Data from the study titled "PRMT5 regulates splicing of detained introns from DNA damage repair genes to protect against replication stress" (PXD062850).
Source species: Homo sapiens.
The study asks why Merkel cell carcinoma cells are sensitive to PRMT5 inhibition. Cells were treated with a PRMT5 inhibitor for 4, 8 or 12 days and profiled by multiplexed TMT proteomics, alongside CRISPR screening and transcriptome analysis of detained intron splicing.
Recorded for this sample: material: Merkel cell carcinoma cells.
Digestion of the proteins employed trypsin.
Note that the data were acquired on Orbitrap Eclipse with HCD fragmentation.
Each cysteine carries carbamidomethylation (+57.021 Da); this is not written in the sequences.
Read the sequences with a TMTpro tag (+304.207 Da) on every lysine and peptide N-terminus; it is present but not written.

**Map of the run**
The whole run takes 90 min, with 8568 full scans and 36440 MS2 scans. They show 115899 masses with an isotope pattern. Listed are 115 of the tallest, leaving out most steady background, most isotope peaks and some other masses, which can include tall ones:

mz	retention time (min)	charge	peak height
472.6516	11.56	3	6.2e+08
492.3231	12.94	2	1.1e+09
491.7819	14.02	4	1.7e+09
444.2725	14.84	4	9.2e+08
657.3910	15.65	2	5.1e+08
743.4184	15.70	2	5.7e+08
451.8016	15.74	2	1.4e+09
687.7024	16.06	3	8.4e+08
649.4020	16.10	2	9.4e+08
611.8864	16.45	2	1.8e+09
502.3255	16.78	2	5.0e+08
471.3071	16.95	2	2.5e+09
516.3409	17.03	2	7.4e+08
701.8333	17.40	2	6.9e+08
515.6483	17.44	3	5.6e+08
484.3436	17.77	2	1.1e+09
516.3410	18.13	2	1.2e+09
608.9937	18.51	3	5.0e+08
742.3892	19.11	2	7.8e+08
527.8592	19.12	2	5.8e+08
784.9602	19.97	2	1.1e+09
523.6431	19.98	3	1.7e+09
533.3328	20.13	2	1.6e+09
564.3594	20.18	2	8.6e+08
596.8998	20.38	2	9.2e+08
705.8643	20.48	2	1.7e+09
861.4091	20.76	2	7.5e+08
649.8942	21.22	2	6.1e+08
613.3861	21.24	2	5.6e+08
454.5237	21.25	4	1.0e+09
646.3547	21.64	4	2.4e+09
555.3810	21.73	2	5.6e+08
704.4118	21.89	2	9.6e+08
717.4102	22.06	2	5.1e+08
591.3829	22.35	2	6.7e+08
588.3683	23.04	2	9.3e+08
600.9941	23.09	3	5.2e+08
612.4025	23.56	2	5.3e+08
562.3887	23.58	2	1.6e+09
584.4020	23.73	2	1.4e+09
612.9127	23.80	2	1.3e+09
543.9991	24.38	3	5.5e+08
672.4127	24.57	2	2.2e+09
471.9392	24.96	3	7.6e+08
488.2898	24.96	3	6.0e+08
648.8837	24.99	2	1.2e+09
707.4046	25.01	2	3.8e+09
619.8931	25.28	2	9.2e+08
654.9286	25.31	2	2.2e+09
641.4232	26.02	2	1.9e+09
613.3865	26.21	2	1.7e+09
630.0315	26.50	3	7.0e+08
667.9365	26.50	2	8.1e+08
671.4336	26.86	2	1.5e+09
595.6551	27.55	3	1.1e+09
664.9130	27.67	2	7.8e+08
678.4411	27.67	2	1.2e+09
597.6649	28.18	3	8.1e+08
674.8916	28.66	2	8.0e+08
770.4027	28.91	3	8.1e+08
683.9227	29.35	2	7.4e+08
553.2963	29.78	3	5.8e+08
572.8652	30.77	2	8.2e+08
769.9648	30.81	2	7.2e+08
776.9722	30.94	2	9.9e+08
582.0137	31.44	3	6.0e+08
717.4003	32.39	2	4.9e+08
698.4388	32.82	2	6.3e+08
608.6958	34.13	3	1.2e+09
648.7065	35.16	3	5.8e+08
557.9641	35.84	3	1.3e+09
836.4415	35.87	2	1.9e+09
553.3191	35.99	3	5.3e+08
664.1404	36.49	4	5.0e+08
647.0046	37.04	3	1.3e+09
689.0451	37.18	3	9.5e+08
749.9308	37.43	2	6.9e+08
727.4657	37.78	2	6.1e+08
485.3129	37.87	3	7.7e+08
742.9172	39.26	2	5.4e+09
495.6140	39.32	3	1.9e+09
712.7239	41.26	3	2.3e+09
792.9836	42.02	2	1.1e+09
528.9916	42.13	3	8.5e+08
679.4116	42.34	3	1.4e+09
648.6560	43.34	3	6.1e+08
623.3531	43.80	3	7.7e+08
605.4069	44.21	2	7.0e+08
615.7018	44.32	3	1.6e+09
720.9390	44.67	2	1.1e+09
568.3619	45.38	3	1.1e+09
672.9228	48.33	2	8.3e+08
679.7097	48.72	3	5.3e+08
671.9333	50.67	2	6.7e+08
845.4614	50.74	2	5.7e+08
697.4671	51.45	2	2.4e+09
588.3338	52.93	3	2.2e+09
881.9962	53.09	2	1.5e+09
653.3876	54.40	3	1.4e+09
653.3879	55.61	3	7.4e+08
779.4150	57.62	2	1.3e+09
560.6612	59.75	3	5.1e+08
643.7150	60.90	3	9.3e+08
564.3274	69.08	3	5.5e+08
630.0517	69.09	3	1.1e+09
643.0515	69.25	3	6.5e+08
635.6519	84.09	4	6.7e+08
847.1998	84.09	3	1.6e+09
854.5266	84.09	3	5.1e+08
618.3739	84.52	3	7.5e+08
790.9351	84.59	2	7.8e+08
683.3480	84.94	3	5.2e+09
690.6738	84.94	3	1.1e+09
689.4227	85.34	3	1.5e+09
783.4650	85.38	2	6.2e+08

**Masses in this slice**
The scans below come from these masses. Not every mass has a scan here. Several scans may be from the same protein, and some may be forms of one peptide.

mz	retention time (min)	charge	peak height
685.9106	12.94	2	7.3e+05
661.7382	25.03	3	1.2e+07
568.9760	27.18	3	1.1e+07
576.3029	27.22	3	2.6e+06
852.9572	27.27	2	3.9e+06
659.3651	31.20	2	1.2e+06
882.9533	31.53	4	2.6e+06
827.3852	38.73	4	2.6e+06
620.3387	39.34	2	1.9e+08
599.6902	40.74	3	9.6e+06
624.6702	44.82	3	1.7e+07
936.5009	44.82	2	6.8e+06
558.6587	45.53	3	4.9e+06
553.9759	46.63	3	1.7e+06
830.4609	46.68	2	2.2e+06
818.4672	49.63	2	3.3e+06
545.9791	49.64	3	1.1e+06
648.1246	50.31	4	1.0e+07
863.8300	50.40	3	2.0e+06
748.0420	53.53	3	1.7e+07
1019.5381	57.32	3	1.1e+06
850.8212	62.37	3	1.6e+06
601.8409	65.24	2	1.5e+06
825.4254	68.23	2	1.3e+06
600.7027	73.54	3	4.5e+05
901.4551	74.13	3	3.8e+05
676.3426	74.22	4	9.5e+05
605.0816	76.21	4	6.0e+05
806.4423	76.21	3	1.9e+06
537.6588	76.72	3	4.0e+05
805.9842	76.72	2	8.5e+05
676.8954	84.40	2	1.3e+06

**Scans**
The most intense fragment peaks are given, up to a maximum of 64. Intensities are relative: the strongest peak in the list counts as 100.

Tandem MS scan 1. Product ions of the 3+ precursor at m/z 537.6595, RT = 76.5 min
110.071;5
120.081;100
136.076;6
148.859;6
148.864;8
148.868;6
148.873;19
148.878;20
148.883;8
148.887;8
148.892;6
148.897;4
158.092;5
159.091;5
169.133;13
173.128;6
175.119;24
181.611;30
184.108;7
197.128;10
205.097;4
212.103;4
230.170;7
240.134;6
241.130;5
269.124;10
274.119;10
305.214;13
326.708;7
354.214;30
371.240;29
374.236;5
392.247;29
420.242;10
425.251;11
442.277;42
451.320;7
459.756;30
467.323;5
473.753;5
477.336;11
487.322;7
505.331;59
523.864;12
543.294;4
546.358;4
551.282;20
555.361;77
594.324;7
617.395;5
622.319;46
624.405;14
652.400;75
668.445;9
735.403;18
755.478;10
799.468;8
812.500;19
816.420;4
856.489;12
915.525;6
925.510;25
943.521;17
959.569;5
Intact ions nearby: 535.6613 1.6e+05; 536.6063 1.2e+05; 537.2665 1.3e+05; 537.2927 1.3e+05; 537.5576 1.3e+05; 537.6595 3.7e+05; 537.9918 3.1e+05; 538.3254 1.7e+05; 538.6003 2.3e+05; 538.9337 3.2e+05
Top hit: SLFFGSILAPVR
Certainty: 99%
From: Cell cycle checkpoint control protein RAD9A (RAD9A, Q99638)
Peak identities: 120.081 (immonium F), 555.361 (y(5)), 652.400 (b(3)), 505.331 (b(2)), 442.277 (y(4)), 354.214 (y(3)-NH3), 392.247 (b(1)), 371.240 (y(3)), 925.510 (b(6)-H2O), 175.119 (y(1)), 812.500 (y(8)), 943.521 (b(6)), 624.405 (a(3)), 305.214 (tag ion), 169.133 (internal PV-CO), 856.489 (b(5)), 477.336 (a(2)), 425.251 (y(4)-NH3), 197.128 (internal PV), 755.478 (y(7)), 668.445 (y(6)), 799.468 (b(4)), 487.322 (b(2)-H2O), 915.525 (a(6)), 158.092 (y(1)-NH3), 959.569 (y(9)), 205.097 (internal FG)

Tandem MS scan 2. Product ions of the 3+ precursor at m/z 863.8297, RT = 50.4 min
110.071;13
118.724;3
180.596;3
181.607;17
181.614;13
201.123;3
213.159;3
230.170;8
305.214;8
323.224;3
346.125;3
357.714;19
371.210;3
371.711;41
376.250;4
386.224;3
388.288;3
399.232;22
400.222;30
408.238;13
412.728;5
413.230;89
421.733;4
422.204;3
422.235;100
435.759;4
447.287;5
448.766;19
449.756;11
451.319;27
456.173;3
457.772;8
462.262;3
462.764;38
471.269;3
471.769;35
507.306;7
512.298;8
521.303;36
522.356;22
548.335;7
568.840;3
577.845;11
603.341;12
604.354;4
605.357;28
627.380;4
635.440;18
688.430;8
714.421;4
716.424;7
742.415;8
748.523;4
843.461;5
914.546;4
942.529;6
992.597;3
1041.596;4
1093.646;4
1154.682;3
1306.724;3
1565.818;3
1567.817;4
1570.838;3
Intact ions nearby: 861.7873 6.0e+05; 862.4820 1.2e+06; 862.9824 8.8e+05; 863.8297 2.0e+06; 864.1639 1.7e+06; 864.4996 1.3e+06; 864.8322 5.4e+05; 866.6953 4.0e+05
Top hit: AATGHTVVLVDQTEDILAK
Certainty: 99%
From: Hydroxyacyl-coenzyme A dehydrogenase, mitochondrial (HADH, Q16836)
Peak identities: 422.235 (b(6)(2+)), 413.230 (b(6)-H2O(2+)), 371.711 (b(5)(2+)), 462.764 (b(7)-H2O(2+)), 521.303 (b(8)(2+)), 471.769 (b(7)(2+)), 605.357 (b(4)), 451.319 (y(1)), 522.356 (y(2)), 635.440 (y(3)), 110.071 (immonium H), 577.845 (b(9)(2+)), 305.214 (tag ion), 742.415 (b(5)), 512.298 (b(8)-H2O(2+)), 548.335 (b(3)), 942.529 (b(7)), 447.287 (b(2)), 843.461 (b(6)), 714.421 (a(5)), 1041.596 (b(8)), 376.250 (b(1)), 627.380 (b(10)(2+)), 1093.646 (y(7)), 748.523 (y(4)), 201.123 (internal TV), 346.125 (internal TED), 213.159 (internal VL), 568.840 (b(9)-H2O(2+)), 992.597 (y(6)), 1154.682 (b(9))

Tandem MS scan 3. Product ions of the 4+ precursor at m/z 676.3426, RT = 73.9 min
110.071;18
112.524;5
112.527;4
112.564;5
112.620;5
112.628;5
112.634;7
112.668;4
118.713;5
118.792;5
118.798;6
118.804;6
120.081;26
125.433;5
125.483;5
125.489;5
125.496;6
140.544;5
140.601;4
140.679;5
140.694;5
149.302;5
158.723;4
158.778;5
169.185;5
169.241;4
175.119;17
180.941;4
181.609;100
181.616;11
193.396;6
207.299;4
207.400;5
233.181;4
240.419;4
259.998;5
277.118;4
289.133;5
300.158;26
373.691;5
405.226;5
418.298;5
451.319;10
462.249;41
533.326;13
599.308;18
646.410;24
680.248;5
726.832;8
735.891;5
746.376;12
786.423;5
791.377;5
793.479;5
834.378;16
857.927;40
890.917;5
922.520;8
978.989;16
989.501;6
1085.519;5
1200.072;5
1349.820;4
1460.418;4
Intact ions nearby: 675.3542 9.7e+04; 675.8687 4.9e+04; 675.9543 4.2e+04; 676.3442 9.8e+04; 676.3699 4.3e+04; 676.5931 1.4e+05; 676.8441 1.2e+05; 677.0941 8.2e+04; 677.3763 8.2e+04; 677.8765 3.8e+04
Top hit: LDLFEISQPTEDLEFHGVMR with a sodium ion in place of a proton (+21.982 Da) (unlocalised)
Certainty: 90%
From: Afadin (AFDN, P55196)
Peak identities: 462.249 (y(4)), 300.158 (y(5)(2+)), 120.081 (immonium F), 646.410 (b(3)), 110.071 (immonium H), 599.308 (y(5)), 175.119 (y(1)), 834.378 (y(14)(2+)), 533.326 (b(2)), 746.376 (y(6)), 726.832 (y(12)(2+)), 922.520 (b(5)), 1085.519 (y(18)(2+)), 890.917 (y(15)(2+)), 405.226 (y(3)), 793.479 (b(4)), 418.298 (b(1)), 289.133 (y(2)-NH3), 373.691 (y(6)(2+)), 277.118 (internal FE)

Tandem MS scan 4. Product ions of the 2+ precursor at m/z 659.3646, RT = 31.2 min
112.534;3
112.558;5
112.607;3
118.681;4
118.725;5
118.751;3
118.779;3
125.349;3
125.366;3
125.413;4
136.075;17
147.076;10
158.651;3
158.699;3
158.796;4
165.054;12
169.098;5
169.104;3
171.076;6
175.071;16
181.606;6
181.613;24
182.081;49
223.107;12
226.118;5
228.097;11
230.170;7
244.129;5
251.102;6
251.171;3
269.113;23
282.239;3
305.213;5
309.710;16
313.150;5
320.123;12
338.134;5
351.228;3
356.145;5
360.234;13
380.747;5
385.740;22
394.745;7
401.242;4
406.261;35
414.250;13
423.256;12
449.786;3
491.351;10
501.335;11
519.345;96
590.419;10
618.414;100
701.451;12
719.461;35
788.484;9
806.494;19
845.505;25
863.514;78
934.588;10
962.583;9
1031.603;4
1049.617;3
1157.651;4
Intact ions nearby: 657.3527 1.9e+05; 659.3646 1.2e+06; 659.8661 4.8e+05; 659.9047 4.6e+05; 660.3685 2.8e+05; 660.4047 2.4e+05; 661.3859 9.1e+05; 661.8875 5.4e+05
Top hit: TLVTSGVSSY
Certainty: 99%
From: Exportin-T (XPOT, O43592)
Peak identities: 618.414 (b(3)), 519.345 (b(2)), 863.514 (b(6)), 182.081 (y(1)), 406.261 (b(1)), 719.461 (b(4)), 845.505 (b(6)-H2O), 269.113 (y(2)), 806.494 (b(5)), 136.075 (immonium Y), 175.071 (internal SS), 701.451 (b(4)-H2O), 501.335 (b(2)-H2O), 934.588 (a(7)), 590.419 (a(3)), 147.076 (internal SS-CO), 491.351 (a(2)), 788.484 (b(5)-H2O), 962.583 (b(7)), 251.102 (y(2)-H2O), 244.129 (internal SGV), 356.145 (y(3)), 226.118 (internal SGV-H2O), 338.134 (y(3)-H2O), 305.213 (tag ion), 1031.603 (b(8)-H2O), 401.242 (internal LVTS), 1049.617 (b(8))

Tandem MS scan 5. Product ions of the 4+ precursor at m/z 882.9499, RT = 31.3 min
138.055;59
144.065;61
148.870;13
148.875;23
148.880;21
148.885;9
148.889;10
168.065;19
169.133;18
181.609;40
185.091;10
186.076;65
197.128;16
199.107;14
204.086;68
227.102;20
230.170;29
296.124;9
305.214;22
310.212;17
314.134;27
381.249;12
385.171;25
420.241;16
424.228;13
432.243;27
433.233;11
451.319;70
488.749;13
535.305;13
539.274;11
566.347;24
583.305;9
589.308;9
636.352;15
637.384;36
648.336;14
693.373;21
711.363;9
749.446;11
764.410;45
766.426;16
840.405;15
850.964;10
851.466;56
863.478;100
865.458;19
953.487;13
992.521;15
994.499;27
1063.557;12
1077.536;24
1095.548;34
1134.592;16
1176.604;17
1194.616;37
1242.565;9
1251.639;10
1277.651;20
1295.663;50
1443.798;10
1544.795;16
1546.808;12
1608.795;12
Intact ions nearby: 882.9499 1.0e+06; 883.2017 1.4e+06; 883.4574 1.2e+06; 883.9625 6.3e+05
Top hit: no confident match

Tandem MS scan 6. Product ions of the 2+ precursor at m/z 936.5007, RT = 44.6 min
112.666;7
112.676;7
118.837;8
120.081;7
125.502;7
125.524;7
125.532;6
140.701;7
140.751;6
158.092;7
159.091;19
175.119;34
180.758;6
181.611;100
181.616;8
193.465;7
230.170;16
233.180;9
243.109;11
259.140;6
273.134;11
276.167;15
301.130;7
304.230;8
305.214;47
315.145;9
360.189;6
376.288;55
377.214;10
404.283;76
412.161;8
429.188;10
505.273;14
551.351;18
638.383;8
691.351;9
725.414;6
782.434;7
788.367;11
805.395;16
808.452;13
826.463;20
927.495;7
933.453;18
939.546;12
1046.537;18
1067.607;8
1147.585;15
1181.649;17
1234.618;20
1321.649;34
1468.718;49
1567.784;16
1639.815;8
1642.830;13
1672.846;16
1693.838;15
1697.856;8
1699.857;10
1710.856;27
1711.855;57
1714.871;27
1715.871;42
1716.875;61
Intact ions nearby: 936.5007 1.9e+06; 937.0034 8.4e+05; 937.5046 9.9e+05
Top hit: VFSSTLQNWQTTR
Certainty: 99%
From: Exportin-T (XPOT, O43592)
Peak identities: 404.283 (b(1)), 376.288 (a(1)), 1468.718 (y(12)), 305.214 (tag ion), 1321.649 (y(11)), 175.119 (y(1)), 1234.618 (y(10)), 826.463 (b(5)), 159.091 (immonium W), 551.351 (b(2)), 933.453 (y(7)), 1046.537 (y(8)), 1181.649 (b(8)), 805.395 (y(6)), 276.167 (y(2)), 1147.585 (y(9)), 505.273 (y(4)), 808.452 (b(5)-H2O), 939.546 (b(6)), 273.134 (internal NW-CO), 243.109 (internal QN), 788.367 (y(6)-NH3), 429.188 (internal QNW), 377.214 (y(3)), 691.351 (y(5)), 315.145 (internal WQ), 638.383 (b(3)), 1067.607 (b(7)), 927.495 (precursor-H2O(2+)), 120.081 (immonium F), 301.130 (internal NW), 158.092 (y(1)-NH3), 360.189 (y(3)-NH3), 725.414 (b(4)), 259.140 (y(2)-NH3)

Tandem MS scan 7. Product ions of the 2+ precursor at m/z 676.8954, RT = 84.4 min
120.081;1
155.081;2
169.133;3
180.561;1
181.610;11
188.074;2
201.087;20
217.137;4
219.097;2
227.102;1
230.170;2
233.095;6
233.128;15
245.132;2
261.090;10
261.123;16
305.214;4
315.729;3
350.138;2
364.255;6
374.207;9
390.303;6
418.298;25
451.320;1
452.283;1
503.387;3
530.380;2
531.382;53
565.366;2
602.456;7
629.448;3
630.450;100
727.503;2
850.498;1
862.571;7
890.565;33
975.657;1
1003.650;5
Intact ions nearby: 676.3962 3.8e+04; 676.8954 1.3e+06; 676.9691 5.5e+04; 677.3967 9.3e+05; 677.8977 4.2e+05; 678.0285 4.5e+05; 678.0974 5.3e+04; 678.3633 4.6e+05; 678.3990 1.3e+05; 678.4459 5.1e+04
Top hit: LLVPYLMEA
Certainty: 99%
From: Hydroxyacyl-coenzyme A dehydrogenase, mitochondrial (HADH, Q16836)
Peak identities: 630.450 (b(3)), 531.382 (b(2)), 890.565 (b(5)), 418.298 (b(1)), 201.087 (y(2)-H2O), 261.123 (internal PY), 233.128 (internal PY-CO), 261.090 (internal ME), 374.207 (internal PYL), 602.456 (a(3)), 862.571 (a(5)), 390.303 (a(1)), 233.095 (internal ME-CO), 1003.650 (b(6)), 305.214 (tag ion), 217.137 (internal LM-CO), 503.387 (a(2)), 219.097 (y(2)), 350.138 (y(3)), 245.132 (internal LM), 727.503 (b(4)), 975.657 (a(6))

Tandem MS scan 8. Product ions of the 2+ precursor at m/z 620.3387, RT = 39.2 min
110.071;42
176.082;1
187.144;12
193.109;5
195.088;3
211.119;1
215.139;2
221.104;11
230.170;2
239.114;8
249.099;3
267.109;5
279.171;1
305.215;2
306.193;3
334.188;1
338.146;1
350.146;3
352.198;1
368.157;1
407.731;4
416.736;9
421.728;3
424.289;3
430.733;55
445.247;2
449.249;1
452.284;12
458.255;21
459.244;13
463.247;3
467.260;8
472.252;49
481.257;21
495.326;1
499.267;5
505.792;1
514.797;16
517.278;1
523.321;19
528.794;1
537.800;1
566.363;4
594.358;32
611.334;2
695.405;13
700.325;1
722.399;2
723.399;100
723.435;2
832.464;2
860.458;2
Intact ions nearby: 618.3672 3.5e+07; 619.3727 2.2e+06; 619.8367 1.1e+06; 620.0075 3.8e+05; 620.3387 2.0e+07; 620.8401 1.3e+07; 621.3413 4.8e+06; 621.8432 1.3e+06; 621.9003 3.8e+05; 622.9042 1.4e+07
Top hit: FAAEHTIF
Certainty: 99%
From: Hydroxyacyl-coenzyme A dehydrogenase, mitochondrial (HADH, Q16836)
Peak identities: 723.399 (b(4)), 430.733 (b(5)(2+)), 472.252 (b(6)-H2O(2+)), 110.071 (immonium H), 594.358 (b(3)), 481.257 (b(6)(2+)), 523.321 (b(2)), 695.405 (a(4)), 187.144 (internal TI-CO), 452.284 (b(1)), 221.104 (internal HT-H2O), 239.114 (internal HT), 267.109 (internal EH), 499.267 (y(4)-H2O), 566.363 (a(3)), 421.728 (b(5)-H2O(2+)), 350.146 (internal EHT-H2O), 424.289 (a(1)), 249.099 (internal EH-H2O), 215.139 (internal TI), 860.458 (b(5)), 305.215 (tag ion), 832.464 (a(5)), 611.334 (precursor-H2O(2+)), 495.326 (a(2)), 537.800 (b(7)(2+)), 517.278 (y(4)), 211.119 (internal HT-CO), 338.146 (internal AEH), 368.157 (internal EHT), 352.198 (internal HTI), 279.171 (y(2)), 528.794 (b(7)-H2O(2+)), 334.188 (internal HTI-H2O)

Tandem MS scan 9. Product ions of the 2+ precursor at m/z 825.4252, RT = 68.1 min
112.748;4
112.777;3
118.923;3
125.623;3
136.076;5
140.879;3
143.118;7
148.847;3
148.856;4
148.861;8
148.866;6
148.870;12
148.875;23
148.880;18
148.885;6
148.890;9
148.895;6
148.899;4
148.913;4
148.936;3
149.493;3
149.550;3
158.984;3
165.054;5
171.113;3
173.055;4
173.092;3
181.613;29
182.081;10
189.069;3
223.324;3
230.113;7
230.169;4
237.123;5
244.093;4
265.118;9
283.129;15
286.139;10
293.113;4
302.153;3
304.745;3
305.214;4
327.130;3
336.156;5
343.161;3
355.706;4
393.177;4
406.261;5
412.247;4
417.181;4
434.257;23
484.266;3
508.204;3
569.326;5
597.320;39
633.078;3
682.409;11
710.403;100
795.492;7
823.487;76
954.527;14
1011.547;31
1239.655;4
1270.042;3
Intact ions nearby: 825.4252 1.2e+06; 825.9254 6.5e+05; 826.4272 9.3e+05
Top hit: EYLIMGLDGATY
Certainty: 99%
From: Complement C4-A (C4A, P0C0L4) (or a close relative)
Peak identities: 710.403 (b(3)), 823.487 (b(4)), 597.320 (b(2)), 1011.547 (b(6)), 434.257 (b(1)), 283.129 (y(2)), 954.527 (b(5)), 682.409 (a(3)), 286.139 (internal GLD), 182.081 (y(1)), 265.118 (y(2)-H2O), 230.113 (internal GAT), 795.492 (a(4)), 143.118 (internal GL-CO), 136.076 (immonium Y), 569.326 (a(2)), 406.261 (a(1)), 336.156 (y(3)-H2O), 393.177 (y(4)-H2O), 173.055 (internal DG), 1239.655 (b(8)), 305.214 (tag ion), 417.181 (internal MGLD), 244.093 (internal DGA), 189.069 (internal MG), 343.161 (internal GLDG), 173.092 (internal AT), 171.113 (internal GL), 508.204 (y(5)-H2O), 302.153 (internal IMG)

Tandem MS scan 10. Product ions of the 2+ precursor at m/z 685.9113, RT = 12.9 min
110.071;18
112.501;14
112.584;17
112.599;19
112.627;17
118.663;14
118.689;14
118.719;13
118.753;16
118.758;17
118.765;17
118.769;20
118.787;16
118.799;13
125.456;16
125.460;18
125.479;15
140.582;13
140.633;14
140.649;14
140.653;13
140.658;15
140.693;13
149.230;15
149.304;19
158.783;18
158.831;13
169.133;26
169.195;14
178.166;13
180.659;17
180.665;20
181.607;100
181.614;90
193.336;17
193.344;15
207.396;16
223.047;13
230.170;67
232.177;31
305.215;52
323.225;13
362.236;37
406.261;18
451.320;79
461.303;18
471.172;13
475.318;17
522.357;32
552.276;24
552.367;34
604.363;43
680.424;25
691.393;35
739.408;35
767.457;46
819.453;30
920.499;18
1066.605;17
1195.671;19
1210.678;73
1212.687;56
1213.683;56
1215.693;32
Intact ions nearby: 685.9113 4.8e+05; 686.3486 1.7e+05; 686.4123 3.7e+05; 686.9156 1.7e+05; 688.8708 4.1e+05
Top hit: GLESQTK
Certainty: 98%
From: Complement C4-A (C4A, P0C0L4) (or a close relative)
Peak identities: 451.320 (y(1)), 305.215 (tag ion), 767.457 (y(4)), 604.363 (b(3)), 362.236 (b(1)), 691.393 (b(4)), 552.367 (y(2)), 819.453 (b(5)), 680.424 (y(3)), 920.499 (b(6)), 475.318 (b(2))

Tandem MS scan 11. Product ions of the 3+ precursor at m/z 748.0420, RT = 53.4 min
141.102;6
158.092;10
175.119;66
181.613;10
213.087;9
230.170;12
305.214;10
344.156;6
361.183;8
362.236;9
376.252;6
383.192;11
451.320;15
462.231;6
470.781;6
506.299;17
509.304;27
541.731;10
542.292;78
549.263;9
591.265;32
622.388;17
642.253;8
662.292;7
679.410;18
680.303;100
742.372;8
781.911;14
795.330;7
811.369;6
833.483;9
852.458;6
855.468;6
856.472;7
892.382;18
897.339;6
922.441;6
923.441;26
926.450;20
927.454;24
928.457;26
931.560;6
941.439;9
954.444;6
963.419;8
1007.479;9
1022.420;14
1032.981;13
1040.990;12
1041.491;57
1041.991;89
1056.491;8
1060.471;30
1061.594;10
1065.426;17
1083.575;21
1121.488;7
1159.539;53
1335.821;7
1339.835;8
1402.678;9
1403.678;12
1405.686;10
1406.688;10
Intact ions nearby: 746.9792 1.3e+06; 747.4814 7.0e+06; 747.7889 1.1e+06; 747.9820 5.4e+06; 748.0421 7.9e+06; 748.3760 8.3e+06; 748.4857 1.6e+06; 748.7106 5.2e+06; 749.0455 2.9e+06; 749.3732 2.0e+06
Top hit: GFIGPGIDVPAPDMSTGER + a sodium ion in place of a proton (+21.982 Da) (site open)
Certainty: 90%
From: Glutamate dehydrogenase 1, mitochondrial (GLUD1, P00367)
Peak identities: 680.303 (y(6)), 175.119 (y(1)), 1159.539 (y(11)), 1060.471 (y(10)), 509.304 (b(2)), 1083.575 (b(8)), 679.410 (b(4)), 892.382 (y(8)), 622.388 (b(3)), 305.214 (tag ion), 158.092 (y(1)-NH3), 833.483 (b(6)), 549.263 (y(5)), 362.236 (b(1)), 742.372 (precursor-NH3(3+)), 361.183 (y(3)), 963.419 (y(9)), 662.292 (y(6)-H2O), 795.330 (y(7)), 344.156 (y(3)-NH3), 462.231 (y(4))

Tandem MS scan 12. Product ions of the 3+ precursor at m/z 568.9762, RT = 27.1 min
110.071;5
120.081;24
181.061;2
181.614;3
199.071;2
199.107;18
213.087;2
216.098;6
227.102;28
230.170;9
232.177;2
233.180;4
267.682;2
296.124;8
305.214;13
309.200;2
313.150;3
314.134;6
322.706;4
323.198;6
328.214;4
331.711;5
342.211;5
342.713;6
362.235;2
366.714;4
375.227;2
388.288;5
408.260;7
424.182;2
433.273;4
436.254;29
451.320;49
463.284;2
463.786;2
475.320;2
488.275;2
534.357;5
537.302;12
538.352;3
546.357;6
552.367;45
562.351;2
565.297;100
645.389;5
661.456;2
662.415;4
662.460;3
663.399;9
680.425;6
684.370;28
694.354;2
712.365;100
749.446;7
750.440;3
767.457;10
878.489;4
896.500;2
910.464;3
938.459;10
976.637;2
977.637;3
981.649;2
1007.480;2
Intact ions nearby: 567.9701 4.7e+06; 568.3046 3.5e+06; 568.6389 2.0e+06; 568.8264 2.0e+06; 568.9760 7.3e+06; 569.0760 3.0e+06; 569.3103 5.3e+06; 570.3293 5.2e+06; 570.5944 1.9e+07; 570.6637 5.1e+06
Top hit: MEFPESQTK
Certainty: 99%
From: Pre-mRNA-splicing factor CWC22 homolog (CWC22, Q9HCG8)
Peak identities: 712.365 (b(3)), 565.297 (b(2)), 451.320 (y(1)), 552.367 (y(2)), 436.254 (b(1)), 684.370 (a(3)), 227.102 (internal PE), 120.081 (immonium F), 199.107 (internal PE-CO), 305.214 (tag ion), 537.302 (a(2)), 767.457 (y(4)), 938.459 (b(5)), 663.399 (y(3)-NH3), 296.124 (internal PES-H2O), 408.260 (a(1)), 749.446 (y(4)-H2O), 216.098 (internal SQ), 680.425 (y(3)), 314.134 (internal PES), 534.357 (y(2)-H2O), 331.711 (y(3)-H2O(2+)), 662.415 (y(3)-H2O), 878.489 (y(5)-H2O), 910.464 (a(5)), 267.682 (y(2)-H2O(2+)), 694.354 (b(3)-H2O), 375.227 (y(4)-H2O(2+)), 1007.480 (b(6)-H2O), 896.500 (y(5)), 488.275 (y(6)-H2O(2+))

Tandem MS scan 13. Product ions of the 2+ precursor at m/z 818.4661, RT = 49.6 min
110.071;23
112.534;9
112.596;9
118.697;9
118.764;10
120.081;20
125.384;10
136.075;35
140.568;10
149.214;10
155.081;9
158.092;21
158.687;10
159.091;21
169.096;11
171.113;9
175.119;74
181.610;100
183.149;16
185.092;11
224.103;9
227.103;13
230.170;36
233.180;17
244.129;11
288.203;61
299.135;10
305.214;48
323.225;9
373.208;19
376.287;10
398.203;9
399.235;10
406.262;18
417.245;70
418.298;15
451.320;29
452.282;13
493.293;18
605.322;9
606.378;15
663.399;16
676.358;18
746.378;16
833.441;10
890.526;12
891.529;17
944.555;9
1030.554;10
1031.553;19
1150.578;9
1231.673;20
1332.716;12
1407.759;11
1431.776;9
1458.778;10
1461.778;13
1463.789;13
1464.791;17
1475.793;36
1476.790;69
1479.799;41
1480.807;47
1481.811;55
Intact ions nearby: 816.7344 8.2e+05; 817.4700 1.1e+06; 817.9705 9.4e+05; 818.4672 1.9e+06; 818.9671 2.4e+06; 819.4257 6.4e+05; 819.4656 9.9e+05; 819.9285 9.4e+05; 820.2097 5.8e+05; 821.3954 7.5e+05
Top hit: TSIGLGGLTDELR
Certainty: 99%
From: Pre-mRNA-splicing factor CWC22 homolog (CWC22, Q9HCG8)
Peak identities: 175.119 (y(1)), 417.245 (y(3)), 288.203 (y(2)), 305.214 (tag ion), 158.092 (y(1)-NH3), 406.262 (b(1)), 493.293 (b(2)), 663.399 (b(4)), 606.378 (b(3)), 890.526 (b(7)), 1030.554 (y(10)), 399.235 (y(3)-H2O)

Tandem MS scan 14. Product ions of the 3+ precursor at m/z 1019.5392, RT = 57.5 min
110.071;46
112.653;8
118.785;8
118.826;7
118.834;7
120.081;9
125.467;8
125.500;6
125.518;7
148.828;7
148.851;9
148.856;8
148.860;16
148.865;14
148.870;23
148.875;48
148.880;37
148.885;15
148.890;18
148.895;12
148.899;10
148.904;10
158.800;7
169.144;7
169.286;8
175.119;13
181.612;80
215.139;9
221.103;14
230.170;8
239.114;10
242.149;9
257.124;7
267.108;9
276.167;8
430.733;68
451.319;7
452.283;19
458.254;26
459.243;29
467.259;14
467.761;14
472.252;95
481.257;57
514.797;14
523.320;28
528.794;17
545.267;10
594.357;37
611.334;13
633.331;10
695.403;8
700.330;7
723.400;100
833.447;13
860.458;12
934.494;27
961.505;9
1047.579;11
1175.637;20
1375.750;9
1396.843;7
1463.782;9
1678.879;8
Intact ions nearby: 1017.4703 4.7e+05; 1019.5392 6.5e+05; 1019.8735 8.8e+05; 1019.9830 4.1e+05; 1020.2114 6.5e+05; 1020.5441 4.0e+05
Against scan 8, this peptide measures about 1816.93 Da heavier. Shared peaks include that scan's b(1), b(2), b(3), b(4), b(5), b(5)(2+) and b(6)(2+).
Top hit: FAAEHTIFASNTSSLQITSIANATTR
Certainty: 99%
From: Hydroxyacyl-coenzyme A dehydrogenase, mitochondrial (HADH, Q16836)
Peak identities: 723.400 (b(4)), 472.252 (b(6)-H2O(2+)), 430.733 (b(5)(2+)), 481.257 (b(6)(2+)), 110.071 (immonium H), 594.357 (b(3)), 523.320 (b(2)), 934.494 (y(9)), 1175.637 (y(11)), 452.283 (b(1)), 528.794 (b(7)-H2O(2+)), 221.103 (internal HT-H2O), 833.447 (y(8)), 611.334 (b(8)(2+)), 175.119 (y(1)), 860.458 (b(5)), 1047.579 (y(10)), 633.331 (y(6)), 545.267 (y(5)-NH3), 239.114 (internal HT), 242.149 (internal LQ), 961.505 (b(6)), 267.108 (internal EH), 1375.750 (y(13)), 215.139 (internal TI), 120.081 (immonium F), 276.167 (y(2)), 695.403 (a(4)), 257.124 (internal ANA)

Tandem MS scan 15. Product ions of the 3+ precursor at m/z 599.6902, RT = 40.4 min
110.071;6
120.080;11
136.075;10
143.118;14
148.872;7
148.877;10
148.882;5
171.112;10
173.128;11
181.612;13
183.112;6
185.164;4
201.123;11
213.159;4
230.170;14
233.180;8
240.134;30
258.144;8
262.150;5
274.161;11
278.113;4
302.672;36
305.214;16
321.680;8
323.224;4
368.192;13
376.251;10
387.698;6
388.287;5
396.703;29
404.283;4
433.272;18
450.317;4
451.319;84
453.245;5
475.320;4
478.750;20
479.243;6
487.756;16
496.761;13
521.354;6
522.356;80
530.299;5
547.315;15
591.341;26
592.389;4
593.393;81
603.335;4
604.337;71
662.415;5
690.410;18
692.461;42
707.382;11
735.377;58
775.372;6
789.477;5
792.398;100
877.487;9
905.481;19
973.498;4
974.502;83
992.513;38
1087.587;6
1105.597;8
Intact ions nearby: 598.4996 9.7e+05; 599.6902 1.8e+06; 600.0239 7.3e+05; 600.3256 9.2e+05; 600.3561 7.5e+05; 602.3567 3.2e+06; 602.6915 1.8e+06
Top hit: QNGMGLSIVAAK
Certainty: 99%
From: Afadin (AFDN, P55196)
Peak identities: 792.398 (b(5)), 451.319 (y(1)), 974.502 (b(7)-H2O), 593.393 (y(3)), 522.356 (y(2)), 604.337 (b(3)), 735.377 (b(4)), 692.461 (y(4)), 992.513 (b(7)), 240.134 (internal GLS-H2O), 905.481 (b(6)), 433.272 (b(1)), 305.214 (tag ion), 547.315 (b(2)), 143.118 (internal GL-CO), 173.128 (internal LS-CO), 707.382 (a(4)), 201.123 (internal LS), 171.112 (internal GL), 877.487 (a(6)), 258.144 (internal GLS), 1105.597 (b(8)), 1087.587 (b(8)-H2O), 183.112 (internal LS-H2O), 775.372 (b(5)-NH3), 185.164 (internal IV-CO), 213.159 (internal IV)

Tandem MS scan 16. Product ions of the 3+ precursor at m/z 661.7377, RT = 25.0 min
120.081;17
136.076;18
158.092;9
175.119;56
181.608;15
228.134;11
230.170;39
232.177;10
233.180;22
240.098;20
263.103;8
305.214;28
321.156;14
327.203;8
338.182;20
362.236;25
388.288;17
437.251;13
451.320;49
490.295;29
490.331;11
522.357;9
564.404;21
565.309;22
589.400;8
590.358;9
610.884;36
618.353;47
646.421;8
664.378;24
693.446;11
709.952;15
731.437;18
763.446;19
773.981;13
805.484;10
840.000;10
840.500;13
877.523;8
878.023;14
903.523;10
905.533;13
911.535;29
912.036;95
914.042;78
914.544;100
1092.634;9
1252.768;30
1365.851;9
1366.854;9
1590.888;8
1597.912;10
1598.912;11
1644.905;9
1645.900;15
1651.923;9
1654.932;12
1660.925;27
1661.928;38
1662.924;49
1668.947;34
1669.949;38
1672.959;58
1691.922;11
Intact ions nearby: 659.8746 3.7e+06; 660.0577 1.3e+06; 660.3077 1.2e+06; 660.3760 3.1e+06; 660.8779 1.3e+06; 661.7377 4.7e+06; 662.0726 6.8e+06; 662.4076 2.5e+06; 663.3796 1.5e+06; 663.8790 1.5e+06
Top hit: GQQIGKVVQVYR
Certainty: 99%
From: Large ribosomal subunit protein uL24 (RPL26, P61254) (or a close relative)
Peak identities: 175.119 (y(1)), 618.353 (b(3)), 610.884 (b(6)(2+)), 1252.768 (y(8)), 490.295 (b(2)), 305.214 (tag ion), 362.236 (b(1)), 664.378 (y(5)), 565.309 (y(4)), 338.182 (y(2)), 763.446 (y(6)), 136.076 (immonium Y), 731.437 (b(4)), 709.952 (b(8)(2+)), 321.156 (y(2)-NH3), 773.981 (b(9)(2+)), 437.251 (y(3)), 590.358 (a(3)), 1366.854 (y(9) M+1), 158.092 (y(1)-NH3), 1365.851 (y(9)), 327.203 (internal VVQ), 589.400 (internal GKV)

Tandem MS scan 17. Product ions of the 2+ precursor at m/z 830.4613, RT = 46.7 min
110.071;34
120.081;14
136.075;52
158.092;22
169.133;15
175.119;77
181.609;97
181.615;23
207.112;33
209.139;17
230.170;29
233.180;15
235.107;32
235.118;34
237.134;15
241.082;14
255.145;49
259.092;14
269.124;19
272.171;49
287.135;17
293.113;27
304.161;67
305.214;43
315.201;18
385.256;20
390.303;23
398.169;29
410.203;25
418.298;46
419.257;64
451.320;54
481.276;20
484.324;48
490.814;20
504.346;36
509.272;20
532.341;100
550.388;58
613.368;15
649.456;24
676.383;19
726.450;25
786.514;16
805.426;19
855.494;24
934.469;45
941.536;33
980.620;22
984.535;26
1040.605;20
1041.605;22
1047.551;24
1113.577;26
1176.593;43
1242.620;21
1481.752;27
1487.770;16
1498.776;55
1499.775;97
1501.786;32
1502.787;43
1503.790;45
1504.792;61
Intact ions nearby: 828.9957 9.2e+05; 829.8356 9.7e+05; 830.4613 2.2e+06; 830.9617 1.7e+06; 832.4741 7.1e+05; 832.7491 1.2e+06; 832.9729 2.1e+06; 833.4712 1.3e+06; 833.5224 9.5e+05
Top hit: LEEEELEVLPR
Certainty: 99%
From: E3 ubiquitin-protein ligase TRIM11 (TRIM11, Q96F44)
Peak identities: 175.119 (y(1)), 255.145 (y(2)-NH3), 272.171 (y(2)), 484.324 (y(4)), 418.298 (b(1)), 934.469 (b(5)), 1176.593 (b(7)), 305.214 (tag ion), 984.535 (y(8)), 1113.577 (y(9)), 726.450 (y(6)), 855.494 (y(7)), 1047.551 (b(6)), 390.303 (a(1)), 158.092 (y(1)-NH3), 1242.620 (y(10)), 385.256 (y(3)), 676.383 (b(3)), 805.426 (b(4)), 613.368 (y(5))

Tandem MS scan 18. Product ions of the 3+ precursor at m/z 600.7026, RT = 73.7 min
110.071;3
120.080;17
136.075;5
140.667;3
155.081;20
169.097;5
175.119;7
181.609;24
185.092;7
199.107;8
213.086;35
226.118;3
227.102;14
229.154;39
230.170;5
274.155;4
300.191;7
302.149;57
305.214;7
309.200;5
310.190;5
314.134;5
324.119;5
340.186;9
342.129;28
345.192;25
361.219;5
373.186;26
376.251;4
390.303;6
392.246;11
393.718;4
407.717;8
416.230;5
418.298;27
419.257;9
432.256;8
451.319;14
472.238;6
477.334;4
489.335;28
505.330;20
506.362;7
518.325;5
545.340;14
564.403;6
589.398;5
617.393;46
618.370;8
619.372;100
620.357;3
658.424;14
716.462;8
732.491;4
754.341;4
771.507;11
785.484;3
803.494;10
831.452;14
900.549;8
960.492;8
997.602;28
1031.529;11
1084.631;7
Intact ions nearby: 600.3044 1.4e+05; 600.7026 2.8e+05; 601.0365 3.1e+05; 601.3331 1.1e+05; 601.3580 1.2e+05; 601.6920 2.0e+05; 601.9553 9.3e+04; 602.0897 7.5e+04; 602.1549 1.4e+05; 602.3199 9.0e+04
Top hit: LAQVSPELLLASVR
Certainty: 99%
From: Exportin-T (XPOT, O43592)
Peak identities: 617.393 (b(3)), 489.335 (b(2)), 997.602 (y(9)), 418.298 (b(1)), 545.340 (y(5)), 658.424 (y(6)), 771.507 (y(7)), 803.494 (b(5)), 340.186 (internal PEL), 716.462 (b(4)), 900.549 (b(6)), 432.256 (y(4)), 305.214 (tag ion), 175.119 (y(1)), 1084.631 (y(10)), 390.303 (a(1)), 314.134 (internal SPE), 361.219 (y(3)), 589.398 (a(3)), 785.484 (b(5)-H2O)

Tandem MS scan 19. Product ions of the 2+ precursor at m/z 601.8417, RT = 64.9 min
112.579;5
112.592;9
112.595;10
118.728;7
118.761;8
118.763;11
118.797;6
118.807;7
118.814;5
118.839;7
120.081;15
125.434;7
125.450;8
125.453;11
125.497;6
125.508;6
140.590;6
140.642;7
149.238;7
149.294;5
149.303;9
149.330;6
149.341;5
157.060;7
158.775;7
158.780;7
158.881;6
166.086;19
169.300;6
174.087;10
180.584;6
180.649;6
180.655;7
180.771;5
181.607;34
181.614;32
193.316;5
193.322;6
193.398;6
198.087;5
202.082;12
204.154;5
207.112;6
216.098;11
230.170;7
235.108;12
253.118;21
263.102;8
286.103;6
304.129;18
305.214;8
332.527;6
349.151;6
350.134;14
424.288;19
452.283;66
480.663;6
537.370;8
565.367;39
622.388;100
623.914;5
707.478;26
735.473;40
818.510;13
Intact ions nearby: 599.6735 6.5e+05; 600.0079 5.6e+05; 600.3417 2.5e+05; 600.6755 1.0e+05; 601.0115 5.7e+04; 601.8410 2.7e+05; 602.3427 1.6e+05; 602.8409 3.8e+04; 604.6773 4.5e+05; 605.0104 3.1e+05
Top hit: FIGLTNSF
Certainty: 99%
From: 3-oxoacyl-[acyl-carrier-protein] synthase, mitochondrial (OXSM, Q9NWU1)
Peak identities: 622.388 (b(3)), 452.283 (b(1)), 735.473 (b(4)), 565.367 (b(2)), 707.478 (a(4)), 253.118 (y(2)), 424.288 (a(1)), 166.086 (y(1)), 120.081 (immonium F), 350.134 (y(3)-NH3), 818.510 (b(5)-H2O), 235.108 (y(2)-H2O), 202.082 (internal NS), 216.098 (internal TN), 174.087 (internal NS-CO), 305.214 (tag ion), 537.370 (a(2)), 349.151 (y(3)-H2O), 198.087 (internal TN-H2O)

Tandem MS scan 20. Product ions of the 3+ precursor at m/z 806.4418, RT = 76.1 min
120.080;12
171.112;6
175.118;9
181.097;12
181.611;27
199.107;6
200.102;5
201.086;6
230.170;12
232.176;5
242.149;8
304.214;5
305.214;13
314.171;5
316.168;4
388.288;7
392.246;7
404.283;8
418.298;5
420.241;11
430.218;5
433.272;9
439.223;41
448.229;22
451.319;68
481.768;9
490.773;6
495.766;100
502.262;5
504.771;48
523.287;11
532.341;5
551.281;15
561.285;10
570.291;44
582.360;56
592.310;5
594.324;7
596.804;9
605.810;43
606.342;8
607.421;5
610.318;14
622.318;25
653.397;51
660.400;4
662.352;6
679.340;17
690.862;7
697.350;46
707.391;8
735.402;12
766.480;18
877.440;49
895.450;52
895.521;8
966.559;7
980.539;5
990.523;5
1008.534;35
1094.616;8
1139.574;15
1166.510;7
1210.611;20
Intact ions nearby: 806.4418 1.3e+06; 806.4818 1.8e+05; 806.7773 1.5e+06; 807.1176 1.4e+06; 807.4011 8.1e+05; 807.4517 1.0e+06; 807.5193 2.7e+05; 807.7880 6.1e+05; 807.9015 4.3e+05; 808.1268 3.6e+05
Top hit: SMSSPTIMAIGAAELAMK
Certainty: 99%
From: 3-oxoacyl-[acyl-carrier-protein] synthase, mitochondrial (OXSM, Q9NWU1)
Peak identities: 451.319 (y(1)), 582.360 (y(2)), 895.450 (b(6)), 653.397 (y(3)), 877.440 (b(6)-H2O), 697.350 (b(4)), 1008.534 (b(7)), 1210.611 (b(9)), 766.480 (y(4)), 679.340 (b(4)-H2O), 1139.574 (b(8)), 610.318 (b(3)), 305.214 (tag ion), 181.097 (internal PT-H2O), 523.287 (b(2)), 1094.616 (y(8)), 895.521 (y(5)), 242.149 (internal AIG), 392.246 (b(1)), 966.559 (y(6)), 199.107 (internal PT), 201.086 (internal AE), 171.112 (internal IG), 980.539 (a(7)), 592.310 (b(3)-H2O), 200.102 (internal GAA), 990.523 (b(7)-H2O), 314.171 (internal AEL), 316.168 (internal IMA)

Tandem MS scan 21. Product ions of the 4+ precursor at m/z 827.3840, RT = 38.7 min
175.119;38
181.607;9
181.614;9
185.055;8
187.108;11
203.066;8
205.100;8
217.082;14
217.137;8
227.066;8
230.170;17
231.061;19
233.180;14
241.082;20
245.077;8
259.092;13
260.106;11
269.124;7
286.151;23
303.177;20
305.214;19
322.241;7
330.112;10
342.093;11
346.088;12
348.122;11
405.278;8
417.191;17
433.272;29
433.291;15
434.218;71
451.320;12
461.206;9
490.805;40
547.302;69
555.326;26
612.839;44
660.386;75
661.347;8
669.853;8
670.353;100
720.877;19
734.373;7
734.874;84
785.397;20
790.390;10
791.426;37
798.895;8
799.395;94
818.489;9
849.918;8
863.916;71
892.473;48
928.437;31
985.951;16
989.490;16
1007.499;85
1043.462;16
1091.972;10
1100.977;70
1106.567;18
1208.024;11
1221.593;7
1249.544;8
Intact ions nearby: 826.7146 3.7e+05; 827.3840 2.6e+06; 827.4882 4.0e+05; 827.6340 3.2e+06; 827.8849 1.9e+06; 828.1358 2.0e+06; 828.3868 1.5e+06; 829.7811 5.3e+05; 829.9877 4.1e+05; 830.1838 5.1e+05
Top hit: QKDEDDEEEEDDDVDTMLIMQR
Certainty: 99%
From: Afadin (AFDN, P55196)
Peak identities: 670.353 (b(6)(2+)), 799.395 (b(8)(2+)), 1007.499 (y(8)), 734.874 (b(7)(2+)), 660.386 (y(5)), 434.218 (y(3)), 863.916 (b(9)(2+)), 1100.977 (b(13)(2+)), 547.302 (y(4)), 892.473 (y(7)), 612.839 (b(5)(2+)), 490.805 (b(3)(2+)), 175.119 (y(1)), 791.426 (y(6)), 928.437 (b(10)(2+)), 433.272 (b(1)), 555.326 (b(4)(2+)), 286.151 (y(2)-NH3), 303.177 (y(2)), 241.082 (internal EE-H2O), 305.214 (tag ion), 231.061 (internal DD), 1106.567 (y(9)), 417.191 (y(3)-NH3), 1043.462 (b(12)(2+)), 989.490 (y(8)-H2O), 985.951 (b(11)(2+)), 433.291 (b(2)(2+)), 217.082 (internal DT), 259.092 (internal EE), 346.088 (internal DDD), 1208.024 (b(15)(2+)), 260.106 (internal MQ), 348.122 (internal DTM), 330.112 (internal DTM-H2O), 1091.972 (b(13)-H2O(2+)), 790.390 (b(8)-H2O(2+)), 461.206 (internal DTML), 405.278 (a(1)), 1249.544 (b(16)-H2O(2+)), 203.066 (internal DD-CO), 245.077 (internal DE), 661.347 (b(6)-H2O(2+)), 227.066 (internal DE-H2O), 1221.593 (y(10))

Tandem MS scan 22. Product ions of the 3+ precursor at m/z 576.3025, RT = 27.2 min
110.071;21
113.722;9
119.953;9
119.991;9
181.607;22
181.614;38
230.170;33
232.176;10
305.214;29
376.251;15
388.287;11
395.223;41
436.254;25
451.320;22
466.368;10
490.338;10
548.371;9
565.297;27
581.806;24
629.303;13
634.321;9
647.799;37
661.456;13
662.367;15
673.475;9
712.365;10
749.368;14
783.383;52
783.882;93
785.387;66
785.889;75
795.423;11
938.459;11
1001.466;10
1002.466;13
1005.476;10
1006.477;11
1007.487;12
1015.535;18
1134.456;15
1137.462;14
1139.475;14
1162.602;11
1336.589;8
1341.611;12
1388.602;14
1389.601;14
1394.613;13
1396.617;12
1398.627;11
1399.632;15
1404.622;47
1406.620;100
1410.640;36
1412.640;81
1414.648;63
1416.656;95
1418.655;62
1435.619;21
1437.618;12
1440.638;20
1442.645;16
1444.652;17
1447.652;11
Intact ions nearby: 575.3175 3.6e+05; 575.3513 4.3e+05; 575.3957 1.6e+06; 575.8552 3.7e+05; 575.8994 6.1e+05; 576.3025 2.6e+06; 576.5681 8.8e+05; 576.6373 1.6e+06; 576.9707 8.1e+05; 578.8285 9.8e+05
Top hit: no peptide assigned

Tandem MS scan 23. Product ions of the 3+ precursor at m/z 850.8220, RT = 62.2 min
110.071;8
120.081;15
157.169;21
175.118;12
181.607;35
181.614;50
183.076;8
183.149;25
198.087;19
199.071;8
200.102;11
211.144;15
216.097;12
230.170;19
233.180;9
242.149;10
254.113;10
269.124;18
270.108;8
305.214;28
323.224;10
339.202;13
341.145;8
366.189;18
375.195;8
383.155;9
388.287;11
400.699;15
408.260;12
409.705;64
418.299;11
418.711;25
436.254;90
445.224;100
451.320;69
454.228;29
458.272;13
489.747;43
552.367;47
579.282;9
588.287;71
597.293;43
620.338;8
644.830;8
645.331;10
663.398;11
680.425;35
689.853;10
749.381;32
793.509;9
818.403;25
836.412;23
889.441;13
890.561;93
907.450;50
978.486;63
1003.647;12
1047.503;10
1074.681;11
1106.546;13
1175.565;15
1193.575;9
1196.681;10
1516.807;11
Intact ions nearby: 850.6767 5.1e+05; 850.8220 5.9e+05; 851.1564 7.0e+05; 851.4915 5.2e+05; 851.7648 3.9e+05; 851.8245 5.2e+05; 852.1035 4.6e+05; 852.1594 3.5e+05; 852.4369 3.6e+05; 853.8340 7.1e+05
Top hit: MPSESAAQSLAVALPLQTK
Certainty: 99%
From: Pleiotropic regulator 1 (PLRG1, O43660)
Peak identities: 890.561 (y(5)), 436.254 (b(1)), 451.320 (y(1)), 978.486 (b(7)), 907.450 (b(6)), 552.367 (y(2)), 680.425 (y(3)), 749.381 (b(4)), 305.214 (tag ion), 818.403 (b(5)-H2O), 183.149 (internal LP-CO), 836.412 (b(5)), 198.087 (internal QS-H2O), 1175.565 (b(9)-H2O), 211.144 (internal LP), 889.441 (b(6)-H2O), 1106.546 (b(8)), 339.202 (internal PLQ), 408.260 (a(1)), 216.097 (internal QS), 1003.647 (y(6)), 663.398 (y(3)-NH3), 200.102 (internal AQ), 1074.681 (y(7)), 242.149 (internal LQ), 793.509 (y(4)), 1193.575 (b(9)), 620.338 (b(3))

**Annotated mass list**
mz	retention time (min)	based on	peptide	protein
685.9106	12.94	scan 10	GLESQTK	C4A (or a close relative)
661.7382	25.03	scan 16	GQQIGKVVQVYR	RPL26 (or a close relative)
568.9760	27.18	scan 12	MEFPESQTK	CWC22
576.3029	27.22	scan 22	no label	-
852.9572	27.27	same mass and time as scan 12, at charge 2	MEFPESQTK	CWC22
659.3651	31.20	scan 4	TLVTSGVSSY	XPOT
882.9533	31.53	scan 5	no label	-
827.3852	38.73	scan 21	QKDEDDEEEEDDDVDTMLIMQR	AFDN
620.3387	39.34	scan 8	FAAEHTIF	HADH
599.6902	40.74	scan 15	QNGMGLSIVAAK	AFDN
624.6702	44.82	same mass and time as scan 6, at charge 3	VFSSTLQNWQTTR	XPOT
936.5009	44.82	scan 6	VFSSTLQNWQTTR	XPOT
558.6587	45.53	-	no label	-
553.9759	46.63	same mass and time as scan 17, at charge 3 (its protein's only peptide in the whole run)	LEEEELEVLPR	TRIM11 (rests on one peptide)
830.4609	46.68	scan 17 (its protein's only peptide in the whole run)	LEEEELEVLPR	TRIM11 (rests on one peptide)
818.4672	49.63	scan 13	TSIGLGGLTDELR	CWC22
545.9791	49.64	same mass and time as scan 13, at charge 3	TSIGLGGLTDELR	CWC22
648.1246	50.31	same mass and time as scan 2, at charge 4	AATGHTVVLVDQTEDILAK	HADH
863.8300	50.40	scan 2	AATGHTVVLVDQTEDILAK	HADH
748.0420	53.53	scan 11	GFIGPGIDVPAPDMSTGER, carrying a sodium ion in place of a proton (+21.982 Da) at an undetermined site	GLUD1
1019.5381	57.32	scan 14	FAAEHTIFASNTSSLQITSIANATTR	HADH
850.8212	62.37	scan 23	MPSESAAQSLAVALPLQTK	PLRG1
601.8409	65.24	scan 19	FIGLTNSF	OXSM
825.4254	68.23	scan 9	EYLIMGLDGATY	C4A (or a close relative)
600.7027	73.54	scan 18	LAQVSPELLLASVR	XPOT
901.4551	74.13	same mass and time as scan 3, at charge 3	LDLFEISQPTEDLEFHGVMR with a sodium ion in place of a proton (+21.982 Da); the site is not settled	AFDN
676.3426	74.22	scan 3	LDLFEISQPTEDLEFHGVMR plus a sodium ion in place of a proton (+21.982 Da), site not determined	AFDN
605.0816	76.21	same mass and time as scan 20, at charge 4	SMSSPTIMAIGAAELAMK	OXSM
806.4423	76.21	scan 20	SMSSPTIMAIGAAELAMK	OXSM
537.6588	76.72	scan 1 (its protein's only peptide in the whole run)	SLFFGSILAPVR	RAD9A (rests on one peptide)
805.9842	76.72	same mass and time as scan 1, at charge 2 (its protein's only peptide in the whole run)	SLFFGSILAPVR	RAD9A (rests on one peptide)
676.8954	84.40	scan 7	LLVPYLMEA	HADH

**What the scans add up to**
- Scans 2, 7, 8 and 14: 4 peptides of Hydroxyacyl-coenzyme A dehydrogenase, mitochondrial (HADH, Q16836). These scans cover residues 47-65, 137-162 and 222-230 of its 314 residues.
- Scans 3, 15 and 21: 3 peptides of Afadin (AFDN, P55196). These scans cover residues 25-44, 1015-1026 and 1575-1596 of its 1824 residues.
- Scans 4, 6 and 18: 3 peptides of Exportin-T (XPOT, O43592). These scans cover residues 415-428, 430-442 and 484-493 of its 962 residues.
- Scans 9 and 10: 2 peptides of Complement C4-A (C4A, P0C0L4). These scans cover residues 298-304 and 1682-1693 of its 1744 residues. Each could also come from a close relative.
- Scans 12 and 13: 2 peptides of Pre-mRNA-splicing factor CWC22 homolog (CWC22, Q9HCG8). These scans cover residues 479-487 and 632-644 of its 908 residues.
- Scans 19 and 20: 2 peptides of 3-oxoacyl-[acyl-carrier-protein] synthase, mitochondrial (OXSM, Q9NWU1). These scans cover residues 114-131 and 438-445 of its 459 residues.